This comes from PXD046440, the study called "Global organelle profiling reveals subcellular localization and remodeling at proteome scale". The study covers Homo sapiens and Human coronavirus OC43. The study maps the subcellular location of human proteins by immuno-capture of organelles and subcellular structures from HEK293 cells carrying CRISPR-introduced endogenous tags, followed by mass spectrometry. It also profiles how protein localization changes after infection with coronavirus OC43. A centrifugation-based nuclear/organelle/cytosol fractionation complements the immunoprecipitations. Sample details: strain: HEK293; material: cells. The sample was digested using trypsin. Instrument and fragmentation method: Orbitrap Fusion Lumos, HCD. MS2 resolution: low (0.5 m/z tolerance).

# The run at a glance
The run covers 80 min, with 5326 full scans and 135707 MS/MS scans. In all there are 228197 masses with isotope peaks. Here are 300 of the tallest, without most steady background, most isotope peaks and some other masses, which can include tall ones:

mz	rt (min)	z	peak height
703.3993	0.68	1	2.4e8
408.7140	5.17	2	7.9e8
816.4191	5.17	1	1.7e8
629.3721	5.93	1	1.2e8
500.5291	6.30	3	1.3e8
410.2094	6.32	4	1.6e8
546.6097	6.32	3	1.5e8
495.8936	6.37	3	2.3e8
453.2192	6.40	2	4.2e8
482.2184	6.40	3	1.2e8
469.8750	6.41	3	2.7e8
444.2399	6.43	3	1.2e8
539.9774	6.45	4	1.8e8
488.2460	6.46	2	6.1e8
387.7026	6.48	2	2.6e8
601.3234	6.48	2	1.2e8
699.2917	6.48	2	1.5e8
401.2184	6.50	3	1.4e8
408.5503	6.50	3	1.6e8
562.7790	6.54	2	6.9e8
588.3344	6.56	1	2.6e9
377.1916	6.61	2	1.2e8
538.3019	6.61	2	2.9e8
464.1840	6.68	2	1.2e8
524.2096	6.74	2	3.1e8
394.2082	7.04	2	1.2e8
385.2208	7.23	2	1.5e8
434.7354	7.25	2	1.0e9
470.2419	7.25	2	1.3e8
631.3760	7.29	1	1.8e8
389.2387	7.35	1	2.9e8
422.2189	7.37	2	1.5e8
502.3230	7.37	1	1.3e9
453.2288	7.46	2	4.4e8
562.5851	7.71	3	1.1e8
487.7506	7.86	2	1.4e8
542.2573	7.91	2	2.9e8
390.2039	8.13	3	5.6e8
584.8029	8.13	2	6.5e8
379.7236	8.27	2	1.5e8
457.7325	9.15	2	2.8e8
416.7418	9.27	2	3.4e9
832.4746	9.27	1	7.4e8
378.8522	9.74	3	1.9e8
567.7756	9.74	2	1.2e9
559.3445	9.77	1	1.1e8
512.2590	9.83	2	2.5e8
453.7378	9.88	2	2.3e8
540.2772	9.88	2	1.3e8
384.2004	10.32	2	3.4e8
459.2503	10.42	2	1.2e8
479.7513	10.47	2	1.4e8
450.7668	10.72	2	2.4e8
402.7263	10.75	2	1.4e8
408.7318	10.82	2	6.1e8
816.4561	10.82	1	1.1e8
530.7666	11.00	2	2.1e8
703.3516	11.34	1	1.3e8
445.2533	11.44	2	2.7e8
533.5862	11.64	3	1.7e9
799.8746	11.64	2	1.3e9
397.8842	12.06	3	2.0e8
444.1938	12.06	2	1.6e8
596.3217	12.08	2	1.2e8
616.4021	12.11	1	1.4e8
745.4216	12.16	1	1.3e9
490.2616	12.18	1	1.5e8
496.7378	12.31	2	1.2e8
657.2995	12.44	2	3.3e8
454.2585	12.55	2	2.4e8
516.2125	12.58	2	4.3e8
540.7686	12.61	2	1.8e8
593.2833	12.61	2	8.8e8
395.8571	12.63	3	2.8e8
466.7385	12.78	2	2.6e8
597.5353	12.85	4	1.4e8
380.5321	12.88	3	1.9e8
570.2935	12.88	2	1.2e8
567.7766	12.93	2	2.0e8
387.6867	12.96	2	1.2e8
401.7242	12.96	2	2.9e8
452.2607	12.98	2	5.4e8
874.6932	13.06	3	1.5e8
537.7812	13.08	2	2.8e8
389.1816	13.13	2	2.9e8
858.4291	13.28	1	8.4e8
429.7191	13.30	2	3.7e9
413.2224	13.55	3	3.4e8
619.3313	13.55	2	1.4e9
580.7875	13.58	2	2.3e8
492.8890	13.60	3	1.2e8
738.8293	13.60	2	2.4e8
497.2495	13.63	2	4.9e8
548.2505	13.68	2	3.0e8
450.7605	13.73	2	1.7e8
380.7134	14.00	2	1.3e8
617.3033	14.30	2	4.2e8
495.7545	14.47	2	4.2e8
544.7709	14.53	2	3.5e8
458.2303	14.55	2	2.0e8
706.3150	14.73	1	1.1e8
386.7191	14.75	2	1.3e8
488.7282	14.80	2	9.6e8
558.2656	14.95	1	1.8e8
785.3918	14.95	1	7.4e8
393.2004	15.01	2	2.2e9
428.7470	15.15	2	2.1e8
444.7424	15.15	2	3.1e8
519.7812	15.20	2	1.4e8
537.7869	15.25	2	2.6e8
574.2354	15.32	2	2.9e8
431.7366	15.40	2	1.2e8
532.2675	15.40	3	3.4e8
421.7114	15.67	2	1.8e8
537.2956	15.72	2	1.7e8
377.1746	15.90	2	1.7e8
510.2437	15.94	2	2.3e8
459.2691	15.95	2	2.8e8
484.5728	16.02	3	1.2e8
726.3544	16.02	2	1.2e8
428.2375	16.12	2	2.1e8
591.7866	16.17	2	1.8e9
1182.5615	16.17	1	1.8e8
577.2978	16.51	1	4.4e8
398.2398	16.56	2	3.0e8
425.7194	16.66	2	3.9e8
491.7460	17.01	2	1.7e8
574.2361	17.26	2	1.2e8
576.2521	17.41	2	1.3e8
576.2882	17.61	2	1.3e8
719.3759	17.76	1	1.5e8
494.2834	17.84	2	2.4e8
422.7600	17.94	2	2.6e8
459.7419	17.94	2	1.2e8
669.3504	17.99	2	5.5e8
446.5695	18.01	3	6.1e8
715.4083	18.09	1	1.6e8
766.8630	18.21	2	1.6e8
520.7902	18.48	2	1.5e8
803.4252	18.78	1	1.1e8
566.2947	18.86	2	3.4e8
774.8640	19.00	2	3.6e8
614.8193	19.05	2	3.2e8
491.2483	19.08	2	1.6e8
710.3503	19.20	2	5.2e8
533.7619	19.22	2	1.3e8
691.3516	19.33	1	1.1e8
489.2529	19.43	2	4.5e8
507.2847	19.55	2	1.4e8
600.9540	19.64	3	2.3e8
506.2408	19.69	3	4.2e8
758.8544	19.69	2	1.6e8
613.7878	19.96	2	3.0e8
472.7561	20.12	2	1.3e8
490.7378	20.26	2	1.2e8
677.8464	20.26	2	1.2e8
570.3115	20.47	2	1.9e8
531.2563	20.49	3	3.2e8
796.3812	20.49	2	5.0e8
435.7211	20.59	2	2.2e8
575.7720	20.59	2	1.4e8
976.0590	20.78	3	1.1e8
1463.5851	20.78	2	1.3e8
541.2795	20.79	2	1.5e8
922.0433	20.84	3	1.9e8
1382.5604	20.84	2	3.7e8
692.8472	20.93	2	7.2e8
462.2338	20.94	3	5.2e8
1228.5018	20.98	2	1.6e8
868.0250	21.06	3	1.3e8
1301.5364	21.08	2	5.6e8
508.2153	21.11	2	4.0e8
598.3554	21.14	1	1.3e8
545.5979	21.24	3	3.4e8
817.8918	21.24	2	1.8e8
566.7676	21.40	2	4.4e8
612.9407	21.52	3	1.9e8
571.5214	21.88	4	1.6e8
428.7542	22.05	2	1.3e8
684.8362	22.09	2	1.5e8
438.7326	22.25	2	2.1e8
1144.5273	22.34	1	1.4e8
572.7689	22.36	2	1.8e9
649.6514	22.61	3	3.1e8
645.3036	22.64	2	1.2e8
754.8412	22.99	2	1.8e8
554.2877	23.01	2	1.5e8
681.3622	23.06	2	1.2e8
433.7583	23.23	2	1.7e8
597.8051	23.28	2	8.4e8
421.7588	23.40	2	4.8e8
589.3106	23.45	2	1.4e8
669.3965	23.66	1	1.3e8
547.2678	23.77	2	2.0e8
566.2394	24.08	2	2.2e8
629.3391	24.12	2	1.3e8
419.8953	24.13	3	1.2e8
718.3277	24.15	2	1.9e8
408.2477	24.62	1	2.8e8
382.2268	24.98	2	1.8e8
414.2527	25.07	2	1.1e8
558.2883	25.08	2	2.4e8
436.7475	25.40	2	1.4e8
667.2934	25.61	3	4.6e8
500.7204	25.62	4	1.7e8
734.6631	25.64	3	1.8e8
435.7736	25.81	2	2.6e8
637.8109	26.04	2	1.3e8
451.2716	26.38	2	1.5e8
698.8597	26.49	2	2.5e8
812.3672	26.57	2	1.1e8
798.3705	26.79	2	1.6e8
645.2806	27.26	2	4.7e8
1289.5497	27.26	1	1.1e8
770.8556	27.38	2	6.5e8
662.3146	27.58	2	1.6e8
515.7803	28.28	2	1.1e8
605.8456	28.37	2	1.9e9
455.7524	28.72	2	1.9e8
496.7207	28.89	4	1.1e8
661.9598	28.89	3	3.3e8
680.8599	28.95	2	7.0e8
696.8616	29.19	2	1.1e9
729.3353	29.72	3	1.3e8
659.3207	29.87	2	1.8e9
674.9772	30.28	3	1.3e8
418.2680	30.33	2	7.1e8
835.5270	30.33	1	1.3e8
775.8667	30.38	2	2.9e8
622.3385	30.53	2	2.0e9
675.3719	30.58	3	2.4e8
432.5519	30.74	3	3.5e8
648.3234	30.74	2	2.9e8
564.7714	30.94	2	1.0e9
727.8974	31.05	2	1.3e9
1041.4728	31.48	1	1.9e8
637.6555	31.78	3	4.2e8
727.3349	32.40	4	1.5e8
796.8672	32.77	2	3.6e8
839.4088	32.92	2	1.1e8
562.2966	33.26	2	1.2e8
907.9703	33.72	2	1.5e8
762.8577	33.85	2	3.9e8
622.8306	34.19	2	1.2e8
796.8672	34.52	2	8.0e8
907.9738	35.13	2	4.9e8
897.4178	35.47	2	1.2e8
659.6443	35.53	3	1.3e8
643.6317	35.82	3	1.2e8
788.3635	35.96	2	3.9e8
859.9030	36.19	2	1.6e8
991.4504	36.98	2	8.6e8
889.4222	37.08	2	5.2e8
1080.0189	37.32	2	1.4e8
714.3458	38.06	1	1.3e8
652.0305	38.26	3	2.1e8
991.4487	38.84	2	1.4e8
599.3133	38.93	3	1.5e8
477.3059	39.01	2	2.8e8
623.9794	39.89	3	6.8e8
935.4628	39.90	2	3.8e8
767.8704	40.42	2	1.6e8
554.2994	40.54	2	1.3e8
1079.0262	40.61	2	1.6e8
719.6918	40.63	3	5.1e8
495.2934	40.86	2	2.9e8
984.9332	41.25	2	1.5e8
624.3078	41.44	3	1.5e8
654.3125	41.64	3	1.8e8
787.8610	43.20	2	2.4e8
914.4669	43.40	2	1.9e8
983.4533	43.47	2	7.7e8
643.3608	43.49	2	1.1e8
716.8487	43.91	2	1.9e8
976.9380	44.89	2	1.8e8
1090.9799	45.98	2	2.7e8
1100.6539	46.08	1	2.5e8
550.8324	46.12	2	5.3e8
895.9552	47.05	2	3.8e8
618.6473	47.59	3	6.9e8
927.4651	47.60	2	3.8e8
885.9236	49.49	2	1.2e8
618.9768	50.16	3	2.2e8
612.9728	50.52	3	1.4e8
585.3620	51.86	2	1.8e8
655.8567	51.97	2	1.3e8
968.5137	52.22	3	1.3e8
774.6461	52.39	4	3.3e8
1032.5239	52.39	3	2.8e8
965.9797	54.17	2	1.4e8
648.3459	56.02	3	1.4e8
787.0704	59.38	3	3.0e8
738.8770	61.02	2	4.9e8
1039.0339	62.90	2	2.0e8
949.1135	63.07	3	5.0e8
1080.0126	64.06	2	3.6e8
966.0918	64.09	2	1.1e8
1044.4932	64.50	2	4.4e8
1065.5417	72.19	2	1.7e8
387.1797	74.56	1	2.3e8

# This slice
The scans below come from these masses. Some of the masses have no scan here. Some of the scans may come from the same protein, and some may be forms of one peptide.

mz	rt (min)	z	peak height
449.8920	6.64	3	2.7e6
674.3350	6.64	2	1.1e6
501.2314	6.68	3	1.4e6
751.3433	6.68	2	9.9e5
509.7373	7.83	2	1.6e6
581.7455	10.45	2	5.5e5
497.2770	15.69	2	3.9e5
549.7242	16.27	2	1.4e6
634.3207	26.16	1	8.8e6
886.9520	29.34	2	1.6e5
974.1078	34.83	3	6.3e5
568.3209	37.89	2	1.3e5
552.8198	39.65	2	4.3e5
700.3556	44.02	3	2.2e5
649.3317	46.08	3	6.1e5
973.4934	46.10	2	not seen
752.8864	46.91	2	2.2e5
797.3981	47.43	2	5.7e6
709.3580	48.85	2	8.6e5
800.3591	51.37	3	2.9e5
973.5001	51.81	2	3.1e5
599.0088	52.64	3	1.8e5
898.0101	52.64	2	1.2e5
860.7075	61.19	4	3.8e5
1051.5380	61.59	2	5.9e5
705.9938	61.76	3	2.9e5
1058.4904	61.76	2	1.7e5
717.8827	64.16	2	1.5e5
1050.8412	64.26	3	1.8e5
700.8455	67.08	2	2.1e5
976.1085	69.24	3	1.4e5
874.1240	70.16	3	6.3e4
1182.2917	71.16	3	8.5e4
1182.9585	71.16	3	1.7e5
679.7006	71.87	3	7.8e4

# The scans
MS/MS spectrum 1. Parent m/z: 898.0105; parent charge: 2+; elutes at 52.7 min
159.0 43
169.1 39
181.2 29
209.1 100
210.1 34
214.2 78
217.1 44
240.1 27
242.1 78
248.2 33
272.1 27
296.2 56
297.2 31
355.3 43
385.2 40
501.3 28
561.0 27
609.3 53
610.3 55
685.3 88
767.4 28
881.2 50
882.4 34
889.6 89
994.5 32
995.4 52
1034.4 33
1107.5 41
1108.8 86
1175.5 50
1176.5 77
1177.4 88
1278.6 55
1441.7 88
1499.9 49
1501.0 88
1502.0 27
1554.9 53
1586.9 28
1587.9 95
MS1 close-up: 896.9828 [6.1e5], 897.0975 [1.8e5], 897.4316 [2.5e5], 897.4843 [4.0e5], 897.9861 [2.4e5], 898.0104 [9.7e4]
Call: QIIYGLLLNASPHLDK, probability 90%
Source protein: Single-strand DNA endonuclease ASTE1 (ASTE1, Q2TB18)
Annotated peaks: 214.2 a2 | 242.1 b2 | 355.3 b3 | 501.3 b4-NH3 | 609.3 y5 | 767.4 y7 | 881.2 y8 | 994.5 y9 | 1107.5 y10

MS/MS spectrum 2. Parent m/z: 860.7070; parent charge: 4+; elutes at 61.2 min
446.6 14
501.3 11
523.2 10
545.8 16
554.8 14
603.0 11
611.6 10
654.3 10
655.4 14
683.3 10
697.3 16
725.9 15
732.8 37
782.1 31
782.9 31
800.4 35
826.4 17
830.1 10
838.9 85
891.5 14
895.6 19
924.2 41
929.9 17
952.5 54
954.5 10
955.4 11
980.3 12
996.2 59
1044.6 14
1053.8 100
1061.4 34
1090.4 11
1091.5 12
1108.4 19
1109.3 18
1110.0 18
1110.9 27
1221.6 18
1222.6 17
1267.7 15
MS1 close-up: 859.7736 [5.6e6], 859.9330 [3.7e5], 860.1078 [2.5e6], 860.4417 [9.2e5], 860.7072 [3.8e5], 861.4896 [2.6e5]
Call: M[+15.9949]LEGPHYYTILDSGGIIVAIEHSSRPIN[+0.9840]VIK, probability 35%
Source protein: Sortilin (SORT1, Q99523), if the peptide is right
Annotated peaks: 554.8 b9++ | 611.6 b10++ | 732.8 y13++ | 826.4 b7-H2O or b15++ | 830.1 y15-H2O++ | 838.9 y15++ | 895.6 y16++ | 924.2 y17++ | 952.5 y18++ | 996.2 y19++ | 1053.8 y20++ | 1090.4 b9-H2O | 1108.4 b9 | 1110.0 y21++ | 1221.6 b10 | 1222.6 b10 13C

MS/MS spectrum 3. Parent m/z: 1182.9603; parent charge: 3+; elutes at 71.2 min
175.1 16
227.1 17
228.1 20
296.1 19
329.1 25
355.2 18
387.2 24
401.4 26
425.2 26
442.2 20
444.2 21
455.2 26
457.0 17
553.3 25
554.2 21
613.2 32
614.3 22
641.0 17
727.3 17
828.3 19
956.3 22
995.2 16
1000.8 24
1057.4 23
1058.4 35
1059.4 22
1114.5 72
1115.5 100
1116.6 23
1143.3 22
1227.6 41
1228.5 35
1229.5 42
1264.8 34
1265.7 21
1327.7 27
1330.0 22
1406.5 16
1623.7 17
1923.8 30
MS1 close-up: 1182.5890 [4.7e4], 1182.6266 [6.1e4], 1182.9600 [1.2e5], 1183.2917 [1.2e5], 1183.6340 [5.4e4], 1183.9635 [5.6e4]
Call: TAGVLPVEVQPLLLSDSPEC[+57.0215]LVLGGGDTNPDLLR via the M+2 peak, probability 90%
Source protein: Helicase POLQ-like (HELQ, Q8TDG4)
Annotated peaks: 175.1 y1 | 329.1 b4 | 401.4 y3 | 442.2 b5 | 613.2 y5 | 727.3 y6 | 828.3 y7 | 1057.4 y10 | 1058.4 y20++ | 1114.5 y11 | 1227.6 y12 | 1228.5 y12 13C

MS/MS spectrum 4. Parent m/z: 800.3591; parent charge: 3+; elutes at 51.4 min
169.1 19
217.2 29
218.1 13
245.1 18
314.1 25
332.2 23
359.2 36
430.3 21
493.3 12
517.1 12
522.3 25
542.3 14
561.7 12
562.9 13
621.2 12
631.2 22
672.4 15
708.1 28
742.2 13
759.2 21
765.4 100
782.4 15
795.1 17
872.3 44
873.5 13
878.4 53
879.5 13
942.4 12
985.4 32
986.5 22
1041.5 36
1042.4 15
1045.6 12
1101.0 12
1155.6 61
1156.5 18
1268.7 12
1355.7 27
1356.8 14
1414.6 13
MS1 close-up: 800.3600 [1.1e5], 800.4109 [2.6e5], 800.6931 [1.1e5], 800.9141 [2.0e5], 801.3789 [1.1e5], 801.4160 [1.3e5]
Call: DM[+15.9949]HYYQSC[+57.0215]LEAILQNSPDAK, probability 99%
Source protein: Ras-related GTP-binding protein A (RRAGA, Q7L523) (or a close relative)
Annotated peaks: 430.3 y4 | 493.3 y9++ | 517.1 y5 | 631.2 y6 | 672.4 b10++ | 708.1 b5-H2O or b11++ | 742.2 y7-NH3 | 759.2 y7 | 872.3 y8 | 873.5 y8 13C | 985.4 y9 | 986.5 y9 13C

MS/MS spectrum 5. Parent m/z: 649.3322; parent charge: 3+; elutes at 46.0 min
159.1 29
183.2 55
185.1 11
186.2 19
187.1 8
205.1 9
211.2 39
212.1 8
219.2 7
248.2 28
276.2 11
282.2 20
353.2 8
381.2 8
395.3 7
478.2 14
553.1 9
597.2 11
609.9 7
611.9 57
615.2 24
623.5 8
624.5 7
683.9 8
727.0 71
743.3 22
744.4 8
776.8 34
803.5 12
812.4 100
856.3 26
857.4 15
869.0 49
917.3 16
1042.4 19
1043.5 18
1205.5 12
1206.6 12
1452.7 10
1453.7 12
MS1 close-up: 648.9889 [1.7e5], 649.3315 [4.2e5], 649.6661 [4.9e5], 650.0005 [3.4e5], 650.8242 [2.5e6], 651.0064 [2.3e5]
Call: LPIAVSC[+57.0215]YWLQHTETK, probability 99%
Source protein: Single-strand DNA endonuclease ASTE1 (ASTE1, Q2TB18)
Annotated peaks: 159.1 Imm-W | 183.2 a2 | 211.2 b2 | 248.2 y2 | 395.3 b4 | 478.2 y4 | 597.2 y5-H2O | 611.9 y15+++ | 615.2 y5 | 727.0 y11++ | 743.3 y6 | 744.4 y6 13C | 776.8 y12++ | 812.4 y13++ | 856.3 y7 | 857.4 y7 13C | 917.3 y15++ | 1042.4 y8 | 1205.5 y9 | 1206.6 y9 13C | 1452.7 y11

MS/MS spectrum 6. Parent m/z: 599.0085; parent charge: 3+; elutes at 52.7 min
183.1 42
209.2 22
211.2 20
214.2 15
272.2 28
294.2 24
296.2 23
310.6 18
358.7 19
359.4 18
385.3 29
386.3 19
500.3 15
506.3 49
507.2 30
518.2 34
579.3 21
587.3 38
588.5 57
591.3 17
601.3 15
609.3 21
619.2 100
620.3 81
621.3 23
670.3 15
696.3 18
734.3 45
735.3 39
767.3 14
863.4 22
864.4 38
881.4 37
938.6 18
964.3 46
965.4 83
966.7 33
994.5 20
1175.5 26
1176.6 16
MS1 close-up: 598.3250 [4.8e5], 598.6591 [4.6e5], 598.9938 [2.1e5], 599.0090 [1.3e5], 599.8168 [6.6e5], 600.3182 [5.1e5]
The same neutral mass as scan 1, at another charge and at about the same time. The peaks in common include scan 1's y5, y7, y8 and y9.
Call: QIIYGLLLNASPHLDK, probability 90%
Source protein: Single-strand DNA endonuclease ASTE1 (ASTE1, Q2TB18)
Annotated peaks: 214.2 a2 | 500.3 b4-H2O | 518.2 b4 | 591.3 y5-H2O | 609.3 y5 | 670.3 b6-H2O | 696.3 y6 | 767.3 y7 | 863.4 y8-H2O | 881.4 y8 | 994.5 y9

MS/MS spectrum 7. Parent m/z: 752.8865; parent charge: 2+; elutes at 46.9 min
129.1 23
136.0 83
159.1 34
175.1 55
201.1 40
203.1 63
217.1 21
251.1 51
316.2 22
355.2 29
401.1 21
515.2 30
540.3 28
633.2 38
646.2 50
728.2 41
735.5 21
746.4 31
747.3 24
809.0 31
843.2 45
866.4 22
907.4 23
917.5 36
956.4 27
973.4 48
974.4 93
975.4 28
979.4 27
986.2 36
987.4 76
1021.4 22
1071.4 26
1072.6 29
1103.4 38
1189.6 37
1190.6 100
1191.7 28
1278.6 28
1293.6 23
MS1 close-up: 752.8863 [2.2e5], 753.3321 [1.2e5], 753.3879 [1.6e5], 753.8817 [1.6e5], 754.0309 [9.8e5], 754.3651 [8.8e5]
Call: MAISEGGLLTDEIR, probability 99%
Source protein: TBC1 domain family member 20 (TBC1D20, Q96BZ9)
Annotated peaks: 175.1 y1 | 203.1 b2 | 316.2 b3 | 633.2 y5 | 646.2 b7 | 746.4 y6 | 956.4 y9-NH3 or b10-NH3 | 973.4 y9 | 1071.4 b11-NH3 | 1189.6 y11

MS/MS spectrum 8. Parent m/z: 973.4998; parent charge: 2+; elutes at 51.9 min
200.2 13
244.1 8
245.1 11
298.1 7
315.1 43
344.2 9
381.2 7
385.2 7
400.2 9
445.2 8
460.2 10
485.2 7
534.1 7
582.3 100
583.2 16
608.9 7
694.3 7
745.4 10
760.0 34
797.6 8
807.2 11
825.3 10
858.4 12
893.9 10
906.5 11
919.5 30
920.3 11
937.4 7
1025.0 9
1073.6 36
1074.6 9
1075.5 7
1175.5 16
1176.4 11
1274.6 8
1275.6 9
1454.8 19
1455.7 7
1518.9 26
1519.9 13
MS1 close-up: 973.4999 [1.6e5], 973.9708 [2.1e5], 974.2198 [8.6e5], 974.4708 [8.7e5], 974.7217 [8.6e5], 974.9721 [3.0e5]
Call: AQDLPM[+15.9949]VTSELYPPQLK, probability 99%
Source protein: Isoform 2 of Extended synaptotagmin-1 (ESYT1, Q9BSJ8-2)
Annotated peaks: 200.2 b2 | 298.1 b3-NH3 | 315.1 b3 | 400.2 a4 | 485.2 y4 | 582.3 y5 | 583.2 y5 13C | 745.4 y6 | 760.0 y13++ | 858.4 y7 | 1175.5 y10 | 1176.4 y10 13C | 1274.6 y11 | 1518.9 y13 | 1519.9 y13 13C

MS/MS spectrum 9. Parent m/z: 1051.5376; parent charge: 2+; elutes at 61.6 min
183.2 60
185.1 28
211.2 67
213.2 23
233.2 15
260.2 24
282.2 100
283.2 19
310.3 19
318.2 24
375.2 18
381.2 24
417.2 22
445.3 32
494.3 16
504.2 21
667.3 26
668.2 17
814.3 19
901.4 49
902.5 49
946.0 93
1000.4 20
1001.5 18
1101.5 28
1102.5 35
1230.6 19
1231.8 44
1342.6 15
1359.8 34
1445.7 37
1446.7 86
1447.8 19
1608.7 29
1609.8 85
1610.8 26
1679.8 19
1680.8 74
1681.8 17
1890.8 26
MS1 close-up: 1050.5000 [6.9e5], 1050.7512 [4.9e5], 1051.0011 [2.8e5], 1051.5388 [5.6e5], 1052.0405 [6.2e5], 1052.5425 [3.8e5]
Call: VLPLAYSQETVSFYEDLK, probability 99%
Source protein: Multiple inositol polyphosphate phosphatase 1 (MINPP1, Q9UNW1)
Annotated peaks: 185.1 a2 | 213.2 b2 | 260.2 y2 | 282.2 a3 | 310.3 b3 | 375.2 y3 | 494.3 b5 | 504.2 y4 | 667.3 y5 | 814.3 y6 | 901.4 y7 | 1000.4 y8 | 1101.5 y9 | 1102.5 b10 | 1230.6 y10 | 1445.7 y12 | 1608.7 y13 | 1679.8 y14

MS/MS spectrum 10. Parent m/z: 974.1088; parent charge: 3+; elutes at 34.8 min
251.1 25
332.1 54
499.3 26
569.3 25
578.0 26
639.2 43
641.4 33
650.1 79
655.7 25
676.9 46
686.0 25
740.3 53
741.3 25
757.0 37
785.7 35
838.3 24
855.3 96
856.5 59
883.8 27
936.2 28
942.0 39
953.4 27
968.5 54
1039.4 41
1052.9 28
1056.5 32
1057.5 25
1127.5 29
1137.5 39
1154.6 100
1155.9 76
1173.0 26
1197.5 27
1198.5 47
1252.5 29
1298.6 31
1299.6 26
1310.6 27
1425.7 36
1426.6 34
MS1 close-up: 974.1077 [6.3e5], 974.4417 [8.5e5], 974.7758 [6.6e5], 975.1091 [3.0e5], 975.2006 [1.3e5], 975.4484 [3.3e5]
Call: YSVLQQHAEANGVDGVDALDTAS[+79.9663]HTNK, probability 90%
Source protein: Sortilin (SORT1, Q99523)
Annotated peaks: 251.1 b2 | 332.1 b3-H2O | 499.3 y4 | 569.3 y10++ | 578.0 y11-H3PO4++ | 650.1 b12++ | 655.7 y13-H3PO4++ | 740.3 y7-H3PO4 | 741.3 y7-H3PO4 13C | 757.0 b14++ | 785.7 b15++ | 838.3 y7 | 855.3 y8-H3PO4 | 953.4 y8 | 1039.4 y10-H3PO4 or b9-NH3 | 1056.5 b9 | 1057.5 b9 13C | 1127.5 b10 | 1137.5 y10 | 1154.6 y11-H3PO4 | 1252.5 y11 | 1298.6 b12 | 1299.6 b12 13C | 1310.6 y13-H3PO4

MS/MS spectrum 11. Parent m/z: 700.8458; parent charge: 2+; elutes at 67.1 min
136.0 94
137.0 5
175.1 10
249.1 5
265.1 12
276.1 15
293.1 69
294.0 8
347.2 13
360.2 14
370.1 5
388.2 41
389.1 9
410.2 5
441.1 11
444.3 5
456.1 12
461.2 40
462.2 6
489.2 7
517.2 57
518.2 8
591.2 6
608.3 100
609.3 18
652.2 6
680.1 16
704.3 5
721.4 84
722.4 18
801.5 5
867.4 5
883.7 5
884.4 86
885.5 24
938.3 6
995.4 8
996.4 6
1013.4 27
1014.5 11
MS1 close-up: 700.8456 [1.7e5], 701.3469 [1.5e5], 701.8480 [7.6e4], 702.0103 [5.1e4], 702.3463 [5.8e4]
Call: [-17.0265]-QLYEYLFNATR, probability 99%
Source protein: Single-strand DNA endonuclease ASTE1 (ASTE1, Q2TB18)
Annotated peaks: 136.0 Imm-Y | 175.1 y1 | 276.1 y2 | 347.2 y3 | 360.2 a3 | 370.1 b3-H2O | 388.2 b3 | 389.1 b3 13C | 444.3 y4-NH3 | 461.2 y4 | 462.2 y4 13C | 489.2 a4 | 517.2 b4 | 518.2 b4 13C | 591.2 y5-NH3 | 608.3 y5 | 609.3 y5 13C | 652.2 a5 | 680.1 b5 | 704.3 y6-NH3 | 721.4 y6 | 722.4 y6 13C | 867.4 y7-NH3 | 884.4 y7 | 885.5 y7 13C | 995.4 y8-H2O | 1013.4 y8 | 1014.5 y8 13C

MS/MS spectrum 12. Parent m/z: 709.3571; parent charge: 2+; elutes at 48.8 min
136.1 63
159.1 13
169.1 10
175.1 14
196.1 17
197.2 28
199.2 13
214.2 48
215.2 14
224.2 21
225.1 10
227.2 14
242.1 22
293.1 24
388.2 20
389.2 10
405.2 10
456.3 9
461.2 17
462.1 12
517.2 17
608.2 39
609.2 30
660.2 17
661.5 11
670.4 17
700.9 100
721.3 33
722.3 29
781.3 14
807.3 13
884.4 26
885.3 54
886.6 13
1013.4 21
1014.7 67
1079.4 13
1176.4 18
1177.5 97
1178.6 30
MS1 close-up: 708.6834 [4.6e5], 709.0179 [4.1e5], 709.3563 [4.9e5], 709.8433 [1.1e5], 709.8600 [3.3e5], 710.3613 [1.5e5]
Relative to scan 11, this peptide measures about 17.02 Da heavier. Shared peaks include scan 11's y1, y4, y5, y6, y7 and y8. Shifted by that mass: scan 11's b3 to 405.2.
Call: QLYEYLFNATR, probability 99%
Source protein: Single-strand DNA endonuclease ASTE1 (ASTE1, Q2TB18)
Annotated peaks: 136.1 Imm-Y | 175.1 y1 | 214.2 a2 | 224.2 b2-H2O | 242.1 b2 | 388.2 b3-NH3 | 405.2 b3 | 461.2 y4 | 517.2 b4-NH3 | 608.2 y5 | 721.3 y6 | 884.4 y7 | 1013.4 y8 | 1176.4 y9

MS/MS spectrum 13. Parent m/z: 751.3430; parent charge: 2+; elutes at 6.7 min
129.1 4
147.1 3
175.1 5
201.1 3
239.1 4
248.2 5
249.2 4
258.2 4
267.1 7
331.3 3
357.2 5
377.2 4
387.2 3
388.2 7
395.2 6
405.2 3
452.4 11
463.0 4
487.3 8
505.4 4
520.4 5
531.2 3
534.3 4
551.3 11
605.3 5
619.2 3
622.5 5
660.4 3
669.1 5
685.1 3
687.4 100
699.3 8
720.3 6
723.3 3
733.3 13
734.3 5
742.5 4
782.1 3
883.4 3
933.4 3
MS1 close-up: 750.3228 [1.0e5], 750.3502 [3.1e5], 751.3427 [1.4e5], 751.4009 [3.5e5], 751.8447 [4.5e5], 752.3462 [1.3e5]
Call: HEQSHYWASTQK, probability 99%
Source protein: Isoform 3 of Transcriptional repressor NF-X1 (NFX1, Q12986-3)
Annotated peaks: 129.1 y1-H2O | 147.1 y1 | 239.1 a2 | 258.2 y2-NH3 | 267.1 b2 | 377.2 b3-H2O | 395.2 b3 | 534.3 y5 | 619.2 b5 | 720.3 y6 | 742.5 precursor-H2O++ | 883.4 y7

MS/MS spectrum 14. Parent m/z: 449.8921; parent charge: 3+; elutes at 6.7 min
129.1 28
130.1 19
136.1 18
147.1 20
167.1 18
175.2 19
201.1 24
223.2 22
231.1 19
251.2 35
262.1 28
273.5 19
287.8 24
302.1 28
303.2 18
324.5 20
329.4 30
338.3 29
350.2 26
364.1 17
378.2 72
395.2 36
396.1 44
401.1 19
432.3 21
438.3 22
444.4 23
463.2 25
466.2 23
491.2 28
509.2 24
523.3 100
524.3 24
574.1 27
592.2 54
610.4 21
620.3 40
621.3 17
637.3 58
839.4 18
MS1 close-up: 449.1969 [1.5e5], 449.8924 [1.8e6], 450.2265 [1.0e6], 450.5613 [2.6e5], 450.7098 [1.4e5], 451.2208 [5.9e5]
Call: EEHLTTNGYRK, probability 99%
Source protein: Sortilin (SORT1, Q99523)
Annotated peaks: 136.1 Imm-Y | 147.1 y1 | 231.1 a2 | 262.1 y4++ | 303.2 y2 | 364.1 y9+++ | 378.2 b3-H2O | 396.1 b3 | 466.2 y3 | 491.2 b4-H2O | 509.2 b4 | 523.3 y4 or b9++ | 592.2 b10-H2O++ or b5-H2O | 637.3 y5 | 839.4 y7

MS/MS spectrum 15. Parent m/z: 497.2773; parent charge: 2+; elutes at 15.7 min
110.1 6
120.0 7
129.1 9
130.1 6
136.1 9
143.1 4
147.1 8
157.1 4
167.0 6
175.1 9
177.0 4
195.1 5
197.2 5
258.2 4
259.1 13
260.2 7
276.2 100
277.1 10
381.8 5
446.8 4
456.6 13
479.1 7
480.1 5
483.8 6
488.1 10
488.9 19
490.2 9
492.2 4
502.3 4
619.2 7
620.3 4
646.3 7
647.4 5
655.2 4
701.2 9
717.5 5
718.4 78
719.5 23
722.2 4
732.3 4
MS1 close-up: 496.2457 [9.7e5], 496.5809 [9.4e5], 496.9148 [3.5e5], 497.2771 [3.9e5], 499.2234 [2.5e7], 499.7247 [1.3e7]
Call: KFSRAQEK, probability 80%
Source protein: Bridging integrator 2 (BIN2, Q9UBW5), if the peptide is right
Annotated peaks: 120.0 Imm-F | 129.1 y1-H2O | 147.1 y1 | 259.1 b2-NH3 or y2-NH3 | 276.2 y2 or b2 | 488.1 precursor-H2O++ | 502.3 b4-NH3 | 718.4 y6 | 719.5 y6 13C

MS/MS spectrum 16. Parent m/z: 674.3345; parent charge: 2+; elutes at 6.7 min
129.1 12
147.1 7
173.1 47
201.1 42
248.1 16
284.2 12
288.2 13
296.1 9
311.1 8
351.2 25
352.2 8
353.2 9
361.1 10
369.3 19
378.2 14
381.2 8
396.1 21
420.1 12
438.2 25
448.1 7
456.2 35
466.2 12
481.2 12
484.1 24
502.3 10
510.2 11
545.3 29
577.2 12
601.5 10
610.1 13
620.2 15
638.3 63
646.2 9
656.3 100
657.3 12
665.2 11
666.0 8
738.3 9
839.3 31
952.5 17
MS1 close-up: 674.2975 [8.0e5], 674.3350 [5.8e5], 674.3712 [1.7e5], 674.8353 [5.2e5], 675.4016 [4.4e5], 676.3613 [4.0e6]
The same neutral mass as scan 14, in a different charge state and at about the same time. Shared peaks include that scan's b3, y1, y3 and y7.
Call: EEHLTTNGYRK, probability 99%
Source protein: Sortilin (SORT1, Q99523)
Annotated peaks: 129.1 y1-H2O | 147.1 y1 | 378.2 b3-H2O | 396.1 b3 | 420.1 y7++ | 448.1 y3-H2O | 466.2 y3 | 481.2 a4 | 545.3 y9++ | 610.1 b5 | 620.2 y5-NH3 | 665.2 precursor-H2O++ | 738.3 y6 | 839.3 y7 | 952.5 y8

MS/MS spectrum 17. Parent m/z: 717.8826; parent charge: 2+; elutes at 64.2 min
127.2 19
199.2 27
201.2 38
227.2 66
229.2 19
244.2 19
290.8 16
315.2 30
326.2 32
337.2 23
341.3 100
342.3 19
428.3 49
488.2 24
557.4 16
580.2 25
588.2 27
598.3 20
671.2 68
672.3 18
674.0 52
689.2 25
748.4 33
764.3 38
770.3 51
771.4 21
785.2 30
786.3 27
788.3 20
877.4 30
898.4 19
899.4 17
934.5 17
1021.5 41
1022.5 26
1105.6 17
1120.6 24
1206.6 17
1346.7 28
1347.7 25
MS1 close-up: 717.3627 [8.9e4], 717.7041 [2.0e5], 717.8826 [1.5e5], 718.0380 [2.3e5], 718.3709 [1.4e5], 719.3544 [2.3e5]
Call: DITDLINNTFIR, probability 98%
Source protein: Sortilin (SORT1, Q99523)
Annotated peaks: 201.2 a2 | 229.2 b2 | 671.2 b6 | 672.3 b6 13C | 764.3 y6 | 785.2 b7 | 877.4 y7 | 1105.6 y9 | 1206.6 y10

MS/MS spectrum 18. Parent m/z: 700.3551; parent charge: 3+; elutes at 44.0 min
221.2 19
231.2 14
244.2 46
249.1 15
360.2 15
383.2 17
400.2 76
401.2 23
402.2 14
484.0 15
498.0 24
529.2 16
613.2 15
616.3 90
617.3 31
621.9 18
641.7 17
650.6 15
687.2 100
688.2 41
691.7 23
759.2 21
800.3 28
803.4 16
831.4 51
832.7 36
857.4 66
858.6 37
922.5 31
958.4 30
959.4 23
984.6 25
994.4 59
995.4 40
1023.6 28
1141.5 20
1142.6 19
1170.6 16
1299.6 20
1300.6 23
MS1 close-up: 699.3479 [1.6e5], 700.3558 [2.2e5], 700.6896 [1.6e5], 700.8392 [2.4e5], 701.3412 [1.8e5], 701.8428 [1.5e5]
Call: TFTRDPIYFTGLASEPGAR, probability 99%
Source protein: Sortilin (SORT1, Q99523)
Annotated peaks: 221.2 a2 | 249.1 b2 | 383.2 y4-NH3 | 400.2 y4 | 401.2 y4 13C | 498.0 b8++ | 529.2 y5 | 613.2 b10-NH3++ or b10-H2O++ | 616.3 y6 | 617.3 y6 13C | 621.9 b10++ | 650.6 b11++ | 687.2 y7 | 688.2 y7 13C | 691.7 y13++ | 800.3 y8 | 803.4 a7 | 831.4 b7 | 857.4 y9 | 858.6 y9 13C | 958.4 y10 | 959.4 y10 13C | 994.4 b8 | 995.4 b8 13C | 1141.5 b9 | 1299.6 b11

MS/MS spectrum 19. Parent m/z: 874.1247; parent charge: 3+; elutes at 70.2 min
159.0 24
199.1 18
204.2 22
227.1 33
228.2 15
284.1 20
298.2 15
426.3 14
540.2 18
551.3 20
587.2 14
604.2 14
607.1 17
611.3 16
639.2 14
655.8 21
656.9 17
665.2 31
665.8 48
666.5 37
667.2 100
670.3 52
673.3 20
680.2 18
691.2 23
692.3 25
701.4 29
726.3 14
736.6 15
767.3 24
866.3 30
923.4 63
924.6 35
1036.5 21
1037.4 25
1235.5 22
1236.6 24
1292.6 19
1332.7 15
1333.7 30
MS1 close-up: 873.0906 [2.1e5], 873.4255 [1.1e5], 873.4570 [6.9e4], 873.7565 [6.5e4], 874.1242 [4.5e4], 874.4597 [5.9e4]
Call: QFSQLSPAEQNVAAILGVSESFIGK, probability 90%
Source protein: Helicase POLQ-like (HELQ, Q8TDG4)
Annotated peaks: 159.0 y3++ | 204.2 y2 | 551.3 y5 | 587.2 b5-NH3 | 604.2 b5 | 611.3 y12++ | 665.8 b12++ | 673.3 b6-H2O | 680.2 y6 | 691.2 b6 | 736.6 b14++ | 767.3 y7 | 866.3 y8 | 923.4 y9 | 1036.5 y10

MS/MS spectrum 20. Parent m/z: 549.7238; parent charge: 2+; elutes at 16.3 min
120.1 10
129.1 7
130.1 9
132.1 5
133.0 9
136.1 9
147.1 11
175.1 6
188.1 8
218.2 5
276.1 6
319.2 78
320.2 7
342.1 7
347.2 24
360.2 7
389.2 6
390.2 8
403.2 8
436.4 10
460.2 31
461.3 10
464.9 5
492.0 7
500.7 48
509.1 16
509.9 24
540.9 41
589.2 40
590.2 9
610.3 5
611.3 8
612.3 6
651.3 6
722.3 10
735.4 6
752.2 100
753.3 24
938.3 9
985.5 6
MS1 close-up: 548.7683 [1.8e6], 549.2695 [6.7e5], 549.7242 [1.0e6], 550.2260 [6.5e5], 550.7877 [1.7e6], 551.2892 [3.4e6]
Call: C[+57.0215]WYEGNNR, probability 99%
Source protein: Single-strand DNA endonuclease ASTE1 (ASTE1, Q2TB18)
Annotated peaks: 133.0 a1 | 136.1 Imm-Y | 175.1 y1 | 319.2 a2 | 347.2 b2 | 403.2 y3 | 460.2 y4 | 461.3 y4 13C | 492.0 b3-H2O | 509.9 b3 | 540.9 precursor-H2O++ | 589.2 y5 | 590.2 y5 13C | 735.4 y6-NH3 | 752.2 y6 | 753.3 y6 13C | 938.3 y7

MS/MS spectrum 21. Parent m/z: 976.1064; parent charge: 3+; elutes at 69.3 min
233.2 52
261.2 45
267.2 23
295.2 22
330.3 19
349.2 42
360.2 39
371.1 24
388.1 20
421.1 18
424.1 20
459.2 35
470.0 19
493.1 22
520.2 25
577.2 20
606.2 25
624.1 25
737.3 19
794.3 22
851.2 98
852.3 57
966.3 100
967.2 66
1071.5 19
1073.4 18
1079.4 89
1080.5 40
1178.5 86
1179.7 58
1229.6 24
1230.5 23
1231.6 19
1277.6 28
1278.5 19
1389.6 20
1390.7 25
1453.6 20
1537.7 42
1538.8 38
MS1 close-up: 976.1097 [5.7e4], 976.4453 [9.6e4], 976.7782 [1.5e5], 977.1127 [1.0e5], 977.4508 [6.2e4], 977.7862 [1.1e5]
Call: FFESLFAC[+57.0215]NIC[+57.0215]PYVVLDGGC[+57.0215]DISDK, probability 99%
Source protein: Single-strand DNA endonuclease ASTE1 (ASTE1, Q2TB18)
Annotated peaks: 267.2 a2 | 295.2 b2 | 349.2 y3 | 424.1 b3 | 493.1 b4-H2O | 577.2 y5 | 737.3 y6 | 794.3 y7 | 851.2 y8 | 852.3 y8 13C | 966.3 y9 | 967.2 y9 13C | 1079.4 y10 | 1080.5 y10 13C | 1178.5 y11 | 1229.6 b10 | 1230.5 b10 13C | 1277.6 y12 | 1278.5 y12 13C | 1389.6 b11 | 1537.7 y14 | 1538.8 y14 13C

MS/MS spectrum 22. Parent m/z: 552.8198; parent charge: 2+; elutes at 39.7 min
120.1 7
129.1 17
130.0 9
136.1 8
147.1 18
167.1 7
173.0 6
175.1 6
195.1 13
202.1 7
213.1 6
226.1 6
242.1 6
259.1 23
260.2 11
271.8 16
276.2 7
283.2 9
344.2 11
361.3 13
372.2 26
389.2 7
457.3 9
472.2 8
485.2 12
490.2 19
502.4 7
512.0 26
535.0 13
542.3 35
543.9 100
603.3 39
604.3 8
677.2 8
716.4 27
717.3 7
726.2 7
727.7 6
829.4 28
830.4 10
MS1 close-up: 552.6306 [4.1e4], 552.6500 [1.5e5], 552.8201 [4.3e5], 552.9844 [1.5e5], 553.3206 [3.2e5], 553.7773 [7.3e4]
Call: QM[+15.9949]LLLETLK, probability 99%
Source protein: Single-strand DNA endonuclease ASTE1 (ASTE1, Q2TB18)
Annotated peaks: 129.1 y1-H2O | 147.1 y1 | 242.1 y2-H2O | 259.1 b2-NH3 | 260.2 y2 | 276.2 b2 | 344.2 y3-NH3 | 361.3 y3 | 372.2 b3-NH3 | 389.2 b3 | 472.2 y4-H2O | 485.2 b4-NH3 | 490.2 y4 | 502.4 b4 | 543.9 precursor-H2O++ | 603.3 y5 | 604.3 y5 13C | 716.4 y6 | 717.3 y6 13C | 726.2 b6-H2O | 829.4 y7 | 830.4 y7 13C

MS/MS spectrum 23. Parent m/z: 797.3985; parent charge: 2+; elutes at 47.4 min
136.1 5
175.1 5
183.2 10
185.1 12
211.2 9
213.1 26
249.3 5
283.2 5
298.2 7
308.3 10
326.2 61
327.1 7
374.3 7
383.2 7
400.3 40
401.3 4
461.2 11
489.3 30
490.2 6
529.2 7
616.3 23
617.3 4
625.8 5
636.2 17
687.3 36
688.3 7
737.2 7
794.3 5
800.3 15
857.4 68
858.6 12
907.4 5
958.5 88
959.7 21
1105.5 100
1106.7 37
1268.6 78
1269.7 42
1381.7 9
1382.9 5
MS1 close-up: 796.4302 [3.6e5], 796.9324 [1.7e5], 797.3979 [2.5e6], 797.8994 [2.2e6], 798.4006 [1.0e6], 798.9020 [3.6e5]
Relative to scan 18, this peptide measures about 505.26 Da lighter. Recurring here: scan 18's y4, y5, y6, y7, y8, y9 and y10. Moved by the same mass: that scan's b7 to 326.2 (b3 here), b8 to 489.3 (b4 here), b9 to 636.2 (b5 here), b11 to 794.3 (b7 here).
Call: DPIYFTGLASEPGAR, probability 99%
Source protein: Sortilin (SORT1, Q99523)
Annotated peaks: 136.1 Imm-Y | 175.1 y1 | 185.1 a2 | 213.1 b2 | 298.2 a3 | 308.3 b3-H2O | 326.2 b3 | 383.2 y4-NH3 | 400.3 y4 | 401.3 y4 13C | 461.2 a4 | 489.3 b4 | 490.2 b4 13C | 529.2 y5 | 616.3 y6 | 617.3 y6 13C | 625.8 y12-H2O++ | 636.2 b5 | 687.3 y7 | 688.3 y7 13C | 737.2 b6 | 794.3 b7 | 800.3 y8 | 857.4 y9 | 858.6 y9 13C | 907.4 b8 | 958.5 y10 | 1105.5 y11 | 1106.7 y11 13C | 1268.6 y12 | 1269.7 y12 13C | 1381.7 y13 | 1382.9 y13 13C

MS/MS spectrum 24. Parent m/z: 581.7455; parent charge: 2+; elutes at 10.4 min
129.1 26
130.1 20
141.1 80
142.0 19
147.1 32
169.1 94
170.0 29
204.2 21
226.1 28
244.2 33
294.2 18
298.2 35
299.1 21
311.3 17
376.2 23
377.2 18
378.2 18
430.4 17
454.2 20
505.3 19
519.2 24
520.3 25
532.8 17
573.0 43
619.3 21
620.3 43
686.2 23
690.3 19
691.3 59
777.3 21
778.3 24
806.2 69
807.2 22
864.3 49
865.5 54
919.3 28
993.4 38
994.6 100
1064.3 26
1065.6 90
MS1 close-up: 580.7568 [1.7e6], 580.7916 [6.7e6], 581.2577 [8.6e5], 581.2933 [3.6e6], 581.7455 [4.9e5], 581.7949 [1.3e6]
Call: ENLDADEGDGK, probability 99%
Source protein: Signal-induced proliferation-associated 1-like protein 2 (SIPA1L2, Q9P2F8)
Annotated peaks: 129.1 y1-H2O | 147.1 y1 | 204.2 y2 | 226.1 b2-H2O | 244.2 b2 | 376.2 y4 | 454.2 b4-H2O | 505.3 y5 | 573.0 precursor-H2O++ | 620.3 y6 | 691.3 y7 | 806.2 y8 | 807.2 y8 13C | 919.3 y9

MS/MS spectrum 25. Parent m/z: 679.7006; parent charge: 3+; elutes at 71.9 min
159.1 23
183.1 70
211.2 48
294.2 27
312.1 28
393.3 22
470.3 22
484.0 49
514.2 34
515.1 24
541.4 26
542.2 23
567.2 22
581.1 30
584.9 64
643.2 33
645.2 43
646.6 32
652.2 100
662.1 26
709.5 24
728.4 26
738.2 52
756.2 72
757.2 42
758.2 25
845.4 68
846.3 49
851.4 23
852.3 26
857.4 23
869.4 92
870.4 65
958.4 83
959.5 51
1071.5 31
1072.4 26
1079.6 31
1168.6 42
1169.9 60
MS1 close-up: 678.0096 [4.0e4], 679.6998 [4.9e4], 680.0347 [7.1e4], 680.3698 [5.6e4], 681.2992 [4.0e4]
Call: FGHAETLLPLLSLMGYFK, probability 99%
Source protein: Multiple inositol polyphosphate phosphatase 1 (MINPP1, Q9UNW1)
Annotated peaks: 294.2 y2 | 484.0 b9++ | 514.2 y4 | 584.9 y10++ | 643.2 b6 | 645.2 y5 | 728.4 a7 | 756.2 b7 | 757.2 b7 13C | 845.4 y7 | 851.4 b8-H2O | 852.3 b8-NH3 | 869.4 b8 | 870.4 b8 13C | 958.4 y8 | 959.5 y8 13C | 1071.5 y9 | 1072.4 y9 13C | 1079.6 b10 | 1168.6 y10

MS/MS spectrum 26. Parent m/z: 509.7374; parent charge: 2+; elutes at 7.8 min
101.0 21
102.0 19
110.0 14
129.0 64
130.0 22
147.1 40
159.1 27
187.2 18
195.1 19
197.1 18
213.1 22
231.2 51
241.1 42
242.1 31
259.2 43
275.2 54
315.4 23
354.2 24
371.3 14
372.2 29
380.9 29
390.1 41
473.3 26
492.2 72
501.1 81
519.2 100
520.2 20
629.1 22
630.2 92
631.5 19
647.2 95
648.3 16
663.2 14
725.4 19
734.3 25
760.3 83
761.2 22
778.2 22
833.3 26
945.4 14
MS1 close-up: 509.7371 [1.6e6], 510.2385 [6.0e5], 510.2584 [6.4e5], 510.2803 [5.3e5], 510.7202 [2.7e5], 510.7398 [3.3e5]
Call: EELQEDGAK, probability 99%
Source protein: Single-strand DNA endonuclease ASTE1 (ASTE1, Q2TB18)
Annotated peaks: 129.0 y1-H2O | 147.1 y1 | 231.2 a2 | 241.1 b2-H2O | 259.2 b2 | 275.2 y3 | 354.2 b3-H2O | 372.2 b3 | 380.9 y7++ | 390.1 y4 | 501.1 precursor-H2O++ | 519.2 y5 | 520.2 y5 13C | 629.1 b5 | 647.2 y6 | 648.3 y6 13C | 760.3 y7 | 761.2 y7 13C

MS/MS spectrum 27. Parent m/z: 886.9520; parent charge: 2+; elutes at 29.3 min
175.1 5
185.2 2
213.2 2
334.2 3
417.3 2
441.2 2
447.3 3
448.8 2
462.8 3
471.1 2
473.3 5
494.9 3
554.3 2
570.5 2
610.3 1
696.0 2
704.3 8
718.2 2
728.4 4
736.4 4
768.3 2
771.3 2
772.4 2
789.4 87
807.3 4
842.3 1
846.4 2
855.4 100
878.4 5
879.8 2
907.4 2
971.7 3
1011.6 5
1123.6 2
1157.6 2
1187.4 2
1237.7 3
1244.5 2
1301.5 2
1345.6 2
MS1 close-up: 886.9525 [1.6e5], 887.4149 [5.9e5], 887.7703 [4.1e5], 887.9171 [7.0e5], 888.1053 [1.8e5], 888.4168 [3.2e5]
Call: IVSQTSSVENPLENQK, probability 90%
Source protein: Isoform 3 of E3 SUMO-protein ligase ZNF451 (ZNF451, Q9Y4E5-4)
Annotated peaks: 185.2 a2 | 728.4 y6 | 971.7 y8 | 1237.7 b12-H2O

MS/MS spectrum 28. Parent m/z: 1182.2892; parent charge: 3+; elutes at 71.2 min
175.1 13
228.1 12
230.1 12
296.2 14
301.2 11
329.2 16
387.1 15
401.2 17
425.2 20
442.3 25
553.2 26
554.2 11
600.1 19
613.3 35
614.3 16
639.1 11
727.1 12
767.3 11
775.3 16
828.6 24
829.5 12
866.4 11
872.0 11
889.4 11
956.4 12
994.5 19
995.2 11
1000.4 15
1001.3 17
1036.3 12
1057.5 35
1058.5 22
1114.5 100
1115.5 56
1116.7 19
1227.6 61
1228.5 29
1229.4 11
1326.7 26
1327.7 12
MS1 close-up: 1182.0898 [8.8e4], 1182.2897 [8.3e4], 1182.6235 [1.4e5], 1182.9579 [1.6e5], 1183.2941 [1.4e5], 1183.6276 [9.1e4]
Call: TAGVLPVEVQPLLLSDSPEC[+57.0215]LVLGGGDTNPDLLR, probability 99%
Source protein: Helicase POLQ-like (HELQ, Q8TDG4)
Annotated peaks: 175.1 y1 | 230.1 b3 | 301.2 a4 | 329.2 b4 | 401.2 y3 | 442.3 b5 | 613.3 y5 | 614.3 y5 13C | 767.3 b8 | 866.4 b9 | 994.5 b10 | 1000.4 y9 | 1057.5 y10 | 1058.5 y10 13C | 1114.5 y11 | 1115.5 y11 13C | 1227.6 y12 | 1228.5 y12 13C | 1326.7 y13 | 1327.7 y13 13C

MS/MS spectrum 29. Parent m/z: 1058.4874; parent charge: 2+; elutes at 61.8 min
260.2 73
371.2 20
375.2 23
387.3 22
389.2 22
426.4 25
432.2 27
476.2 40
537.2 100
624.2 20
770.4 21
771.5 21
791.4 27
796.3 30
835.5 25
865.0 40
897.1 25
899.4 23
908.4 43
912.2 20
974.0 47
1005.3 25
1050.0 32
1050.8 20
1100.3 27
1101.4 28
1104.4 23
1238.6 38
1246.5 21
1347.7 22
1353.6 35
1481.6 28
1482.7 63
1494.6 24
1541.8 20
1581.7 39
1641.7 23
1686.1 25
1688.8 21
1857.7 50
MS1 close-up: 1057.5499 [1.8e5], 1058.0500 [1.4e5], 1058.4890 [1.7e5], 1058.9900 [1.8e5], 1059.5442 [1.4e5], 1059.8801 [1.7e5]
Call: GLMSFVEDHSNEFFTDLK, probability 90%
Source protein: Single-strand DNA endonuclease ASTE1 (ASTE1, Q2TB18)
Annotated peaks: 260.2 y2 | 371.2 b4-H2O | 375.2 y3 | 389.2 b4 | 476.2 y4 | 770.4 y6 | 899.4 y7 | 1100.3 y9 | 1481.6 y12

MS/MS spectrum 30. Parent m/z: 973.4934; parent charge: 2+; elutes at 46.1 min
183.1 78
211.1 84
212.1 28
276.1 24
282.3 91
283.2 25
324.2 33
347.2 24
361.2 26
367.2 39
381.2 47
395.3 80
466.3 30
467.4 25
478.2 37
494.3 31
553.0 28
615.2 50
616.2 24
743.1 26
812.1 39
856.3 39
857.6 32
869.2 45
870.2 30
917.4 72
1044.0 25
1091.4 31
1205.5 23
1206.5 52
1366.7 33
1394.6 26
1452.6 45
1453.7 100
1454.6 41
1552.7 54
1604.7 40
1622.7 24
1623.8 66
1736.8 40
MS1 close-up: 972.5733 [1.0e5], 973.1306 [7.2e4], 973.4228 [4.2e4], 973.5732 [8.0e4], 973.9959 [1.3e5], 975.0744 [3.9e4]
The same neutral mass as scan 5, in a different charge state and at about the same time. Shared peaks include that scan's b4, y4, y5, y7, y9, y11, y13++ and y15++.
Call: LPIAVSC[+57.0215]YWLQHTETK, probability 99%
Source protein: Single-strand DNA endonuclease ASTE1 (ASTE1, Q2TB18)
Annotated peaks: 183.1 a2 | 211.1 b2 | 324.2 b3 | 367.2 a4 | 395.3 b4 | 466.3 a5 | 478.2 y4 | 494.3 b5 | 615.2 y5 | 616.2 y5 13C | 812.1 y13++ | 856.3 y7 | 917.4 y15++ | 1205.5 y9 | 1452.6 y11 | 1552.7 b13-NH3 | 1622.7 y13

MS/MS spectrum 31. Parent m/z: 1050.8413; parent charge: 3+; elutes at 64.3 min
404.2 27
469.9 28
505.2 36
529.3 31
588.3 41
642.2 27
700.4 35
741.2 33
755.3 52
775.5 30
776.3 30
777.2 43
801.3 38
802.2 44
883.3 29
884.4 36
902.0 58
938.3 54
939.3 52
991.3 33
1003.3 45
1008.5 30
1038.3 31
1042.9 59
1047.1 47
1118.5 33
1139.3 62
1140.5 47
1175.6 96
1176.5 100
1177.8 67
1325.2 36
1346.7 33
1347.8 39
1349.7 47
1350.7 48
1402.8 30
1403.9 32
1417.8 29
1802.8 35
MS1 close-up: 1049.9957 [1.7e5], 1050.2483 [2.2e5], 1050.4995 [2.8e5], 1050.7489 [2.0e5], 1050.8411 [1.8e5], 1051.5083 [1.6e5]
Call: RQPM[+15.9949]PDPGLMPLPDTAADLDWSNLVDAAK, probability 90%
Source protein: Signal-induced proliferation-associated 1-like protein 1 (SIPA1L1, O43166)
Annotated peaks: 404.2 y4 | 529.3 b4 | 741.2 b6 | 1003.3 y9 | 1008.5 b9 | 1118.5 y10 | 1139.3 b10 | 1140.5 b10 13C | 1346.7 y12 | 1349.7 b12 | 1350.7 b12 13C | 1417.8 y13

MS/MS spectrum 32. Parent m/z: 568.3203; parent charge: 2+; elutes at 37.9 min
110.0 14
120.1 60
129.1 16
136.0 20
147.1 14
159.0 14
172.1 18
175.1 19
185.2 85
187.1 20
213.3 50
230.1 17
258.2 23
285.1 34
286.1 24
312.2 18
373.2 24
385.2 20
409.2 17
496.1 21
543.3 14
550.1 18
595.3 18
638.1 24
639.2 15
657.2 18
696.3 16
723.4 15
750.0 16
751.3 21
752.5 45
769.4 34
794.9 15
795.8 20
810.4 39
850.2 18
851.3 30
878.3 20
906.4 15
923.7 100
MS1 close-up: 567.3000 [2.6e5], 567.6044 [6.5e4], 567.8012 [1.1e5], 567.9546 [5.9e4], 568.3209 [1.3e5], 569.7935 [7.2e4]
Call: LVINTVSFDK, probability 99%
Source protein: ER degradation-enhancing alpha-mannosidase-like protein 1 (EDEM1, Q92611)
Annotated peaks: 120.1 Imm-F | 129.1 y1-H2O | 147.1 y1 | 185.2 a2 | 213.3 b2 | 409.2 y3 | 496.1 y4 | 595.3 y5 | 696.3 y6 | 810.4 y7 | 923.7 y8

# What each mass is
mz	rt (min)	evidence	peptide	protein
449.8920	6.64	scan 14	EEHLTTNGYRK	SORT1
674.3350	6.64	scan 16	EEHLTTNGYRK	SORT1
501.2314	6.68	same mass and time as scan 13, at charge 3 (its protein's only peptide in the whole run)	HEQSHYWASTQK	NFX1 (rests on one peptide)
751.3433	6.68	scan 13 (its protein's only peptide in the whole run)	HEQSHYWASTQK	NFX1 (rests on one peptide)
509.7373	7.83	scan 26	EELQEDGAK	ASTE1
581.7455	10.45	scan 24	ENLDADEGDGK	SIPA1L2
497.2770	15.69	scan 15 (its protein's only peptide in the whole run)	KFSRAQEK (uncertain)	BIN2, if the peptide is right (rests on one peptide)
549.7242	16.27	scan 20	C[+57.0215]WYEGNNR	ASTE1
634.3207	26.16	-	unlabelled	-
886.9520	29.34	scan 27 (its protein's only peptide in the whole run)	IVSQTSSVENPLENQK	ZNF451 (rests on one peptide)
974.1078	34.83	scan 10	YSVLQQHAEANGVDGVDALDTAS[+79.9663]HTNK	SORT1
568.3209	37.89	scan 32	LVINTVSFDK	EDEM1
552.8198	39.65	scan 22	QM[+15.9949]LLLETLK	ASTE1
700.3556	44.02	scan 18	TFTRDPIYFTGLASEPGAR	SORT1
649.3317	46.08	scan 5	LPIAVSC[+57.0215]YWLQHTETK	ASTE1
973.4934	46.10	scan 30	LPIAVSC[+57.0215]YWLQHTETK	ASTE1
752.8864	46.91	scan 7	MAISEGGLLTDEIR	TBC1D20
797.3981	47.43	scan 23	DPIYFTGLASEPGAR	SORT1
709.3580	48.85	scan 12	QLYEYLFNATR	ASTE1
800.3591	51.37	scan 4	DM[+15.9949]HYYQSC[+57.0215]LEAILQNSPDAK	RRAGA (or a close relative)
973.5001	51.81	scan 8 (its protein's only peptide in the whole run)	AQDLPM[+15.9949]VTSELYPPQLK	ESYT1 (rests on one peptide)
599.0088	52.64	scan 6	QIIYGLLLNASPHLDK	ASTE1
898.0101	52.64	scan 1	QIIYGLLLNASPHLDK	ASTE1
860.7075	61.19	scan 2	M[+15.9949]LEGPHYYTILDSGGIIVAIEHSSRPIN[+0.9840]VIK (only a guess)	SORT1, if the peptide is right
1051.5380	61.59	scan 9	VLPLAYSQETVSFYEDLK	MINPP1
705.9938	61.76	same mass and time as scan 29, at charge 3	GLMSFVEDHSNEFFTDLK	ASTE1
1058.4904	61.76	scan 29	GLMSFVEDHSNEFFTDLK	ASTE1
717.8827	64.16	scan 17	DITDLINNTFIR	SORT1
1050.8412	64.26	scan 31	RQPM[+15.9949]PDPGLMPLPDTAADLDWSNLVDAAK	SIPA1L1
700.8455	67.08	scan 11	[-17.0265]-QLYEYLFNATR	ASTE1
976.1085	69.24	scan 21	FFESLFAC[+57.0215]NIC[+57.0215]PYVVLDGGC[+57.0215]DISDK	ASTE1
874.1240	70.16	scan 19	QFSQLSPAEQNVAAILGVSESFIGK	HELQ
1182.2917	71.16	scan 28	TAGVLPVEVQPLLLSDSPEC[+57.0215]LVLGGGDTNPDLLR	HELQ
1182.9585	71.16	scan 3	TAGVLPVEVQPLLLSDSPEC[+57.0215]LVLGGGDTNPDLLR via the M+2 peak	HELQ
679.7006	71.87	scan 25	FGHAETLLPLLSLMGYFK	MINPP1

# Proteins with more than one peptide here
- Scans 1, 5, 6, 11, 12, 20, 21, 22, 26, 29 and 30: 8 peptides of Single-strand DNA endonuclease ASTE1 (ASTE1, Q2TB18). These scans cover residues 5-22, 63-87, 374-389, 441-449, 464-479, 507-515, 602-612 and 653-660 of its 679 residues.
- Scans 3, 19 and 28: 2 peptides of Helicase POLQ-like (HELQ, Q8TDG4). These scans cover residues 55-88 and 892-916 of its 1101 residues.
- Scans 9 and 25: 2 peptides of Multiple inositol polyphosphate phosphatase 1 (MINPP1, Q9UNW1). These scans cover residues 368-385 and 442-459 of its 487 residues.
- Scans 10, 14, 16, 17, 18 and 23: 5 peptides of Sortilin (SORT1, Q99523). These scans cover residues 156-167, 561-579, 707-717 and 792-818 of its 831 residues. Scan 2 may belong here too.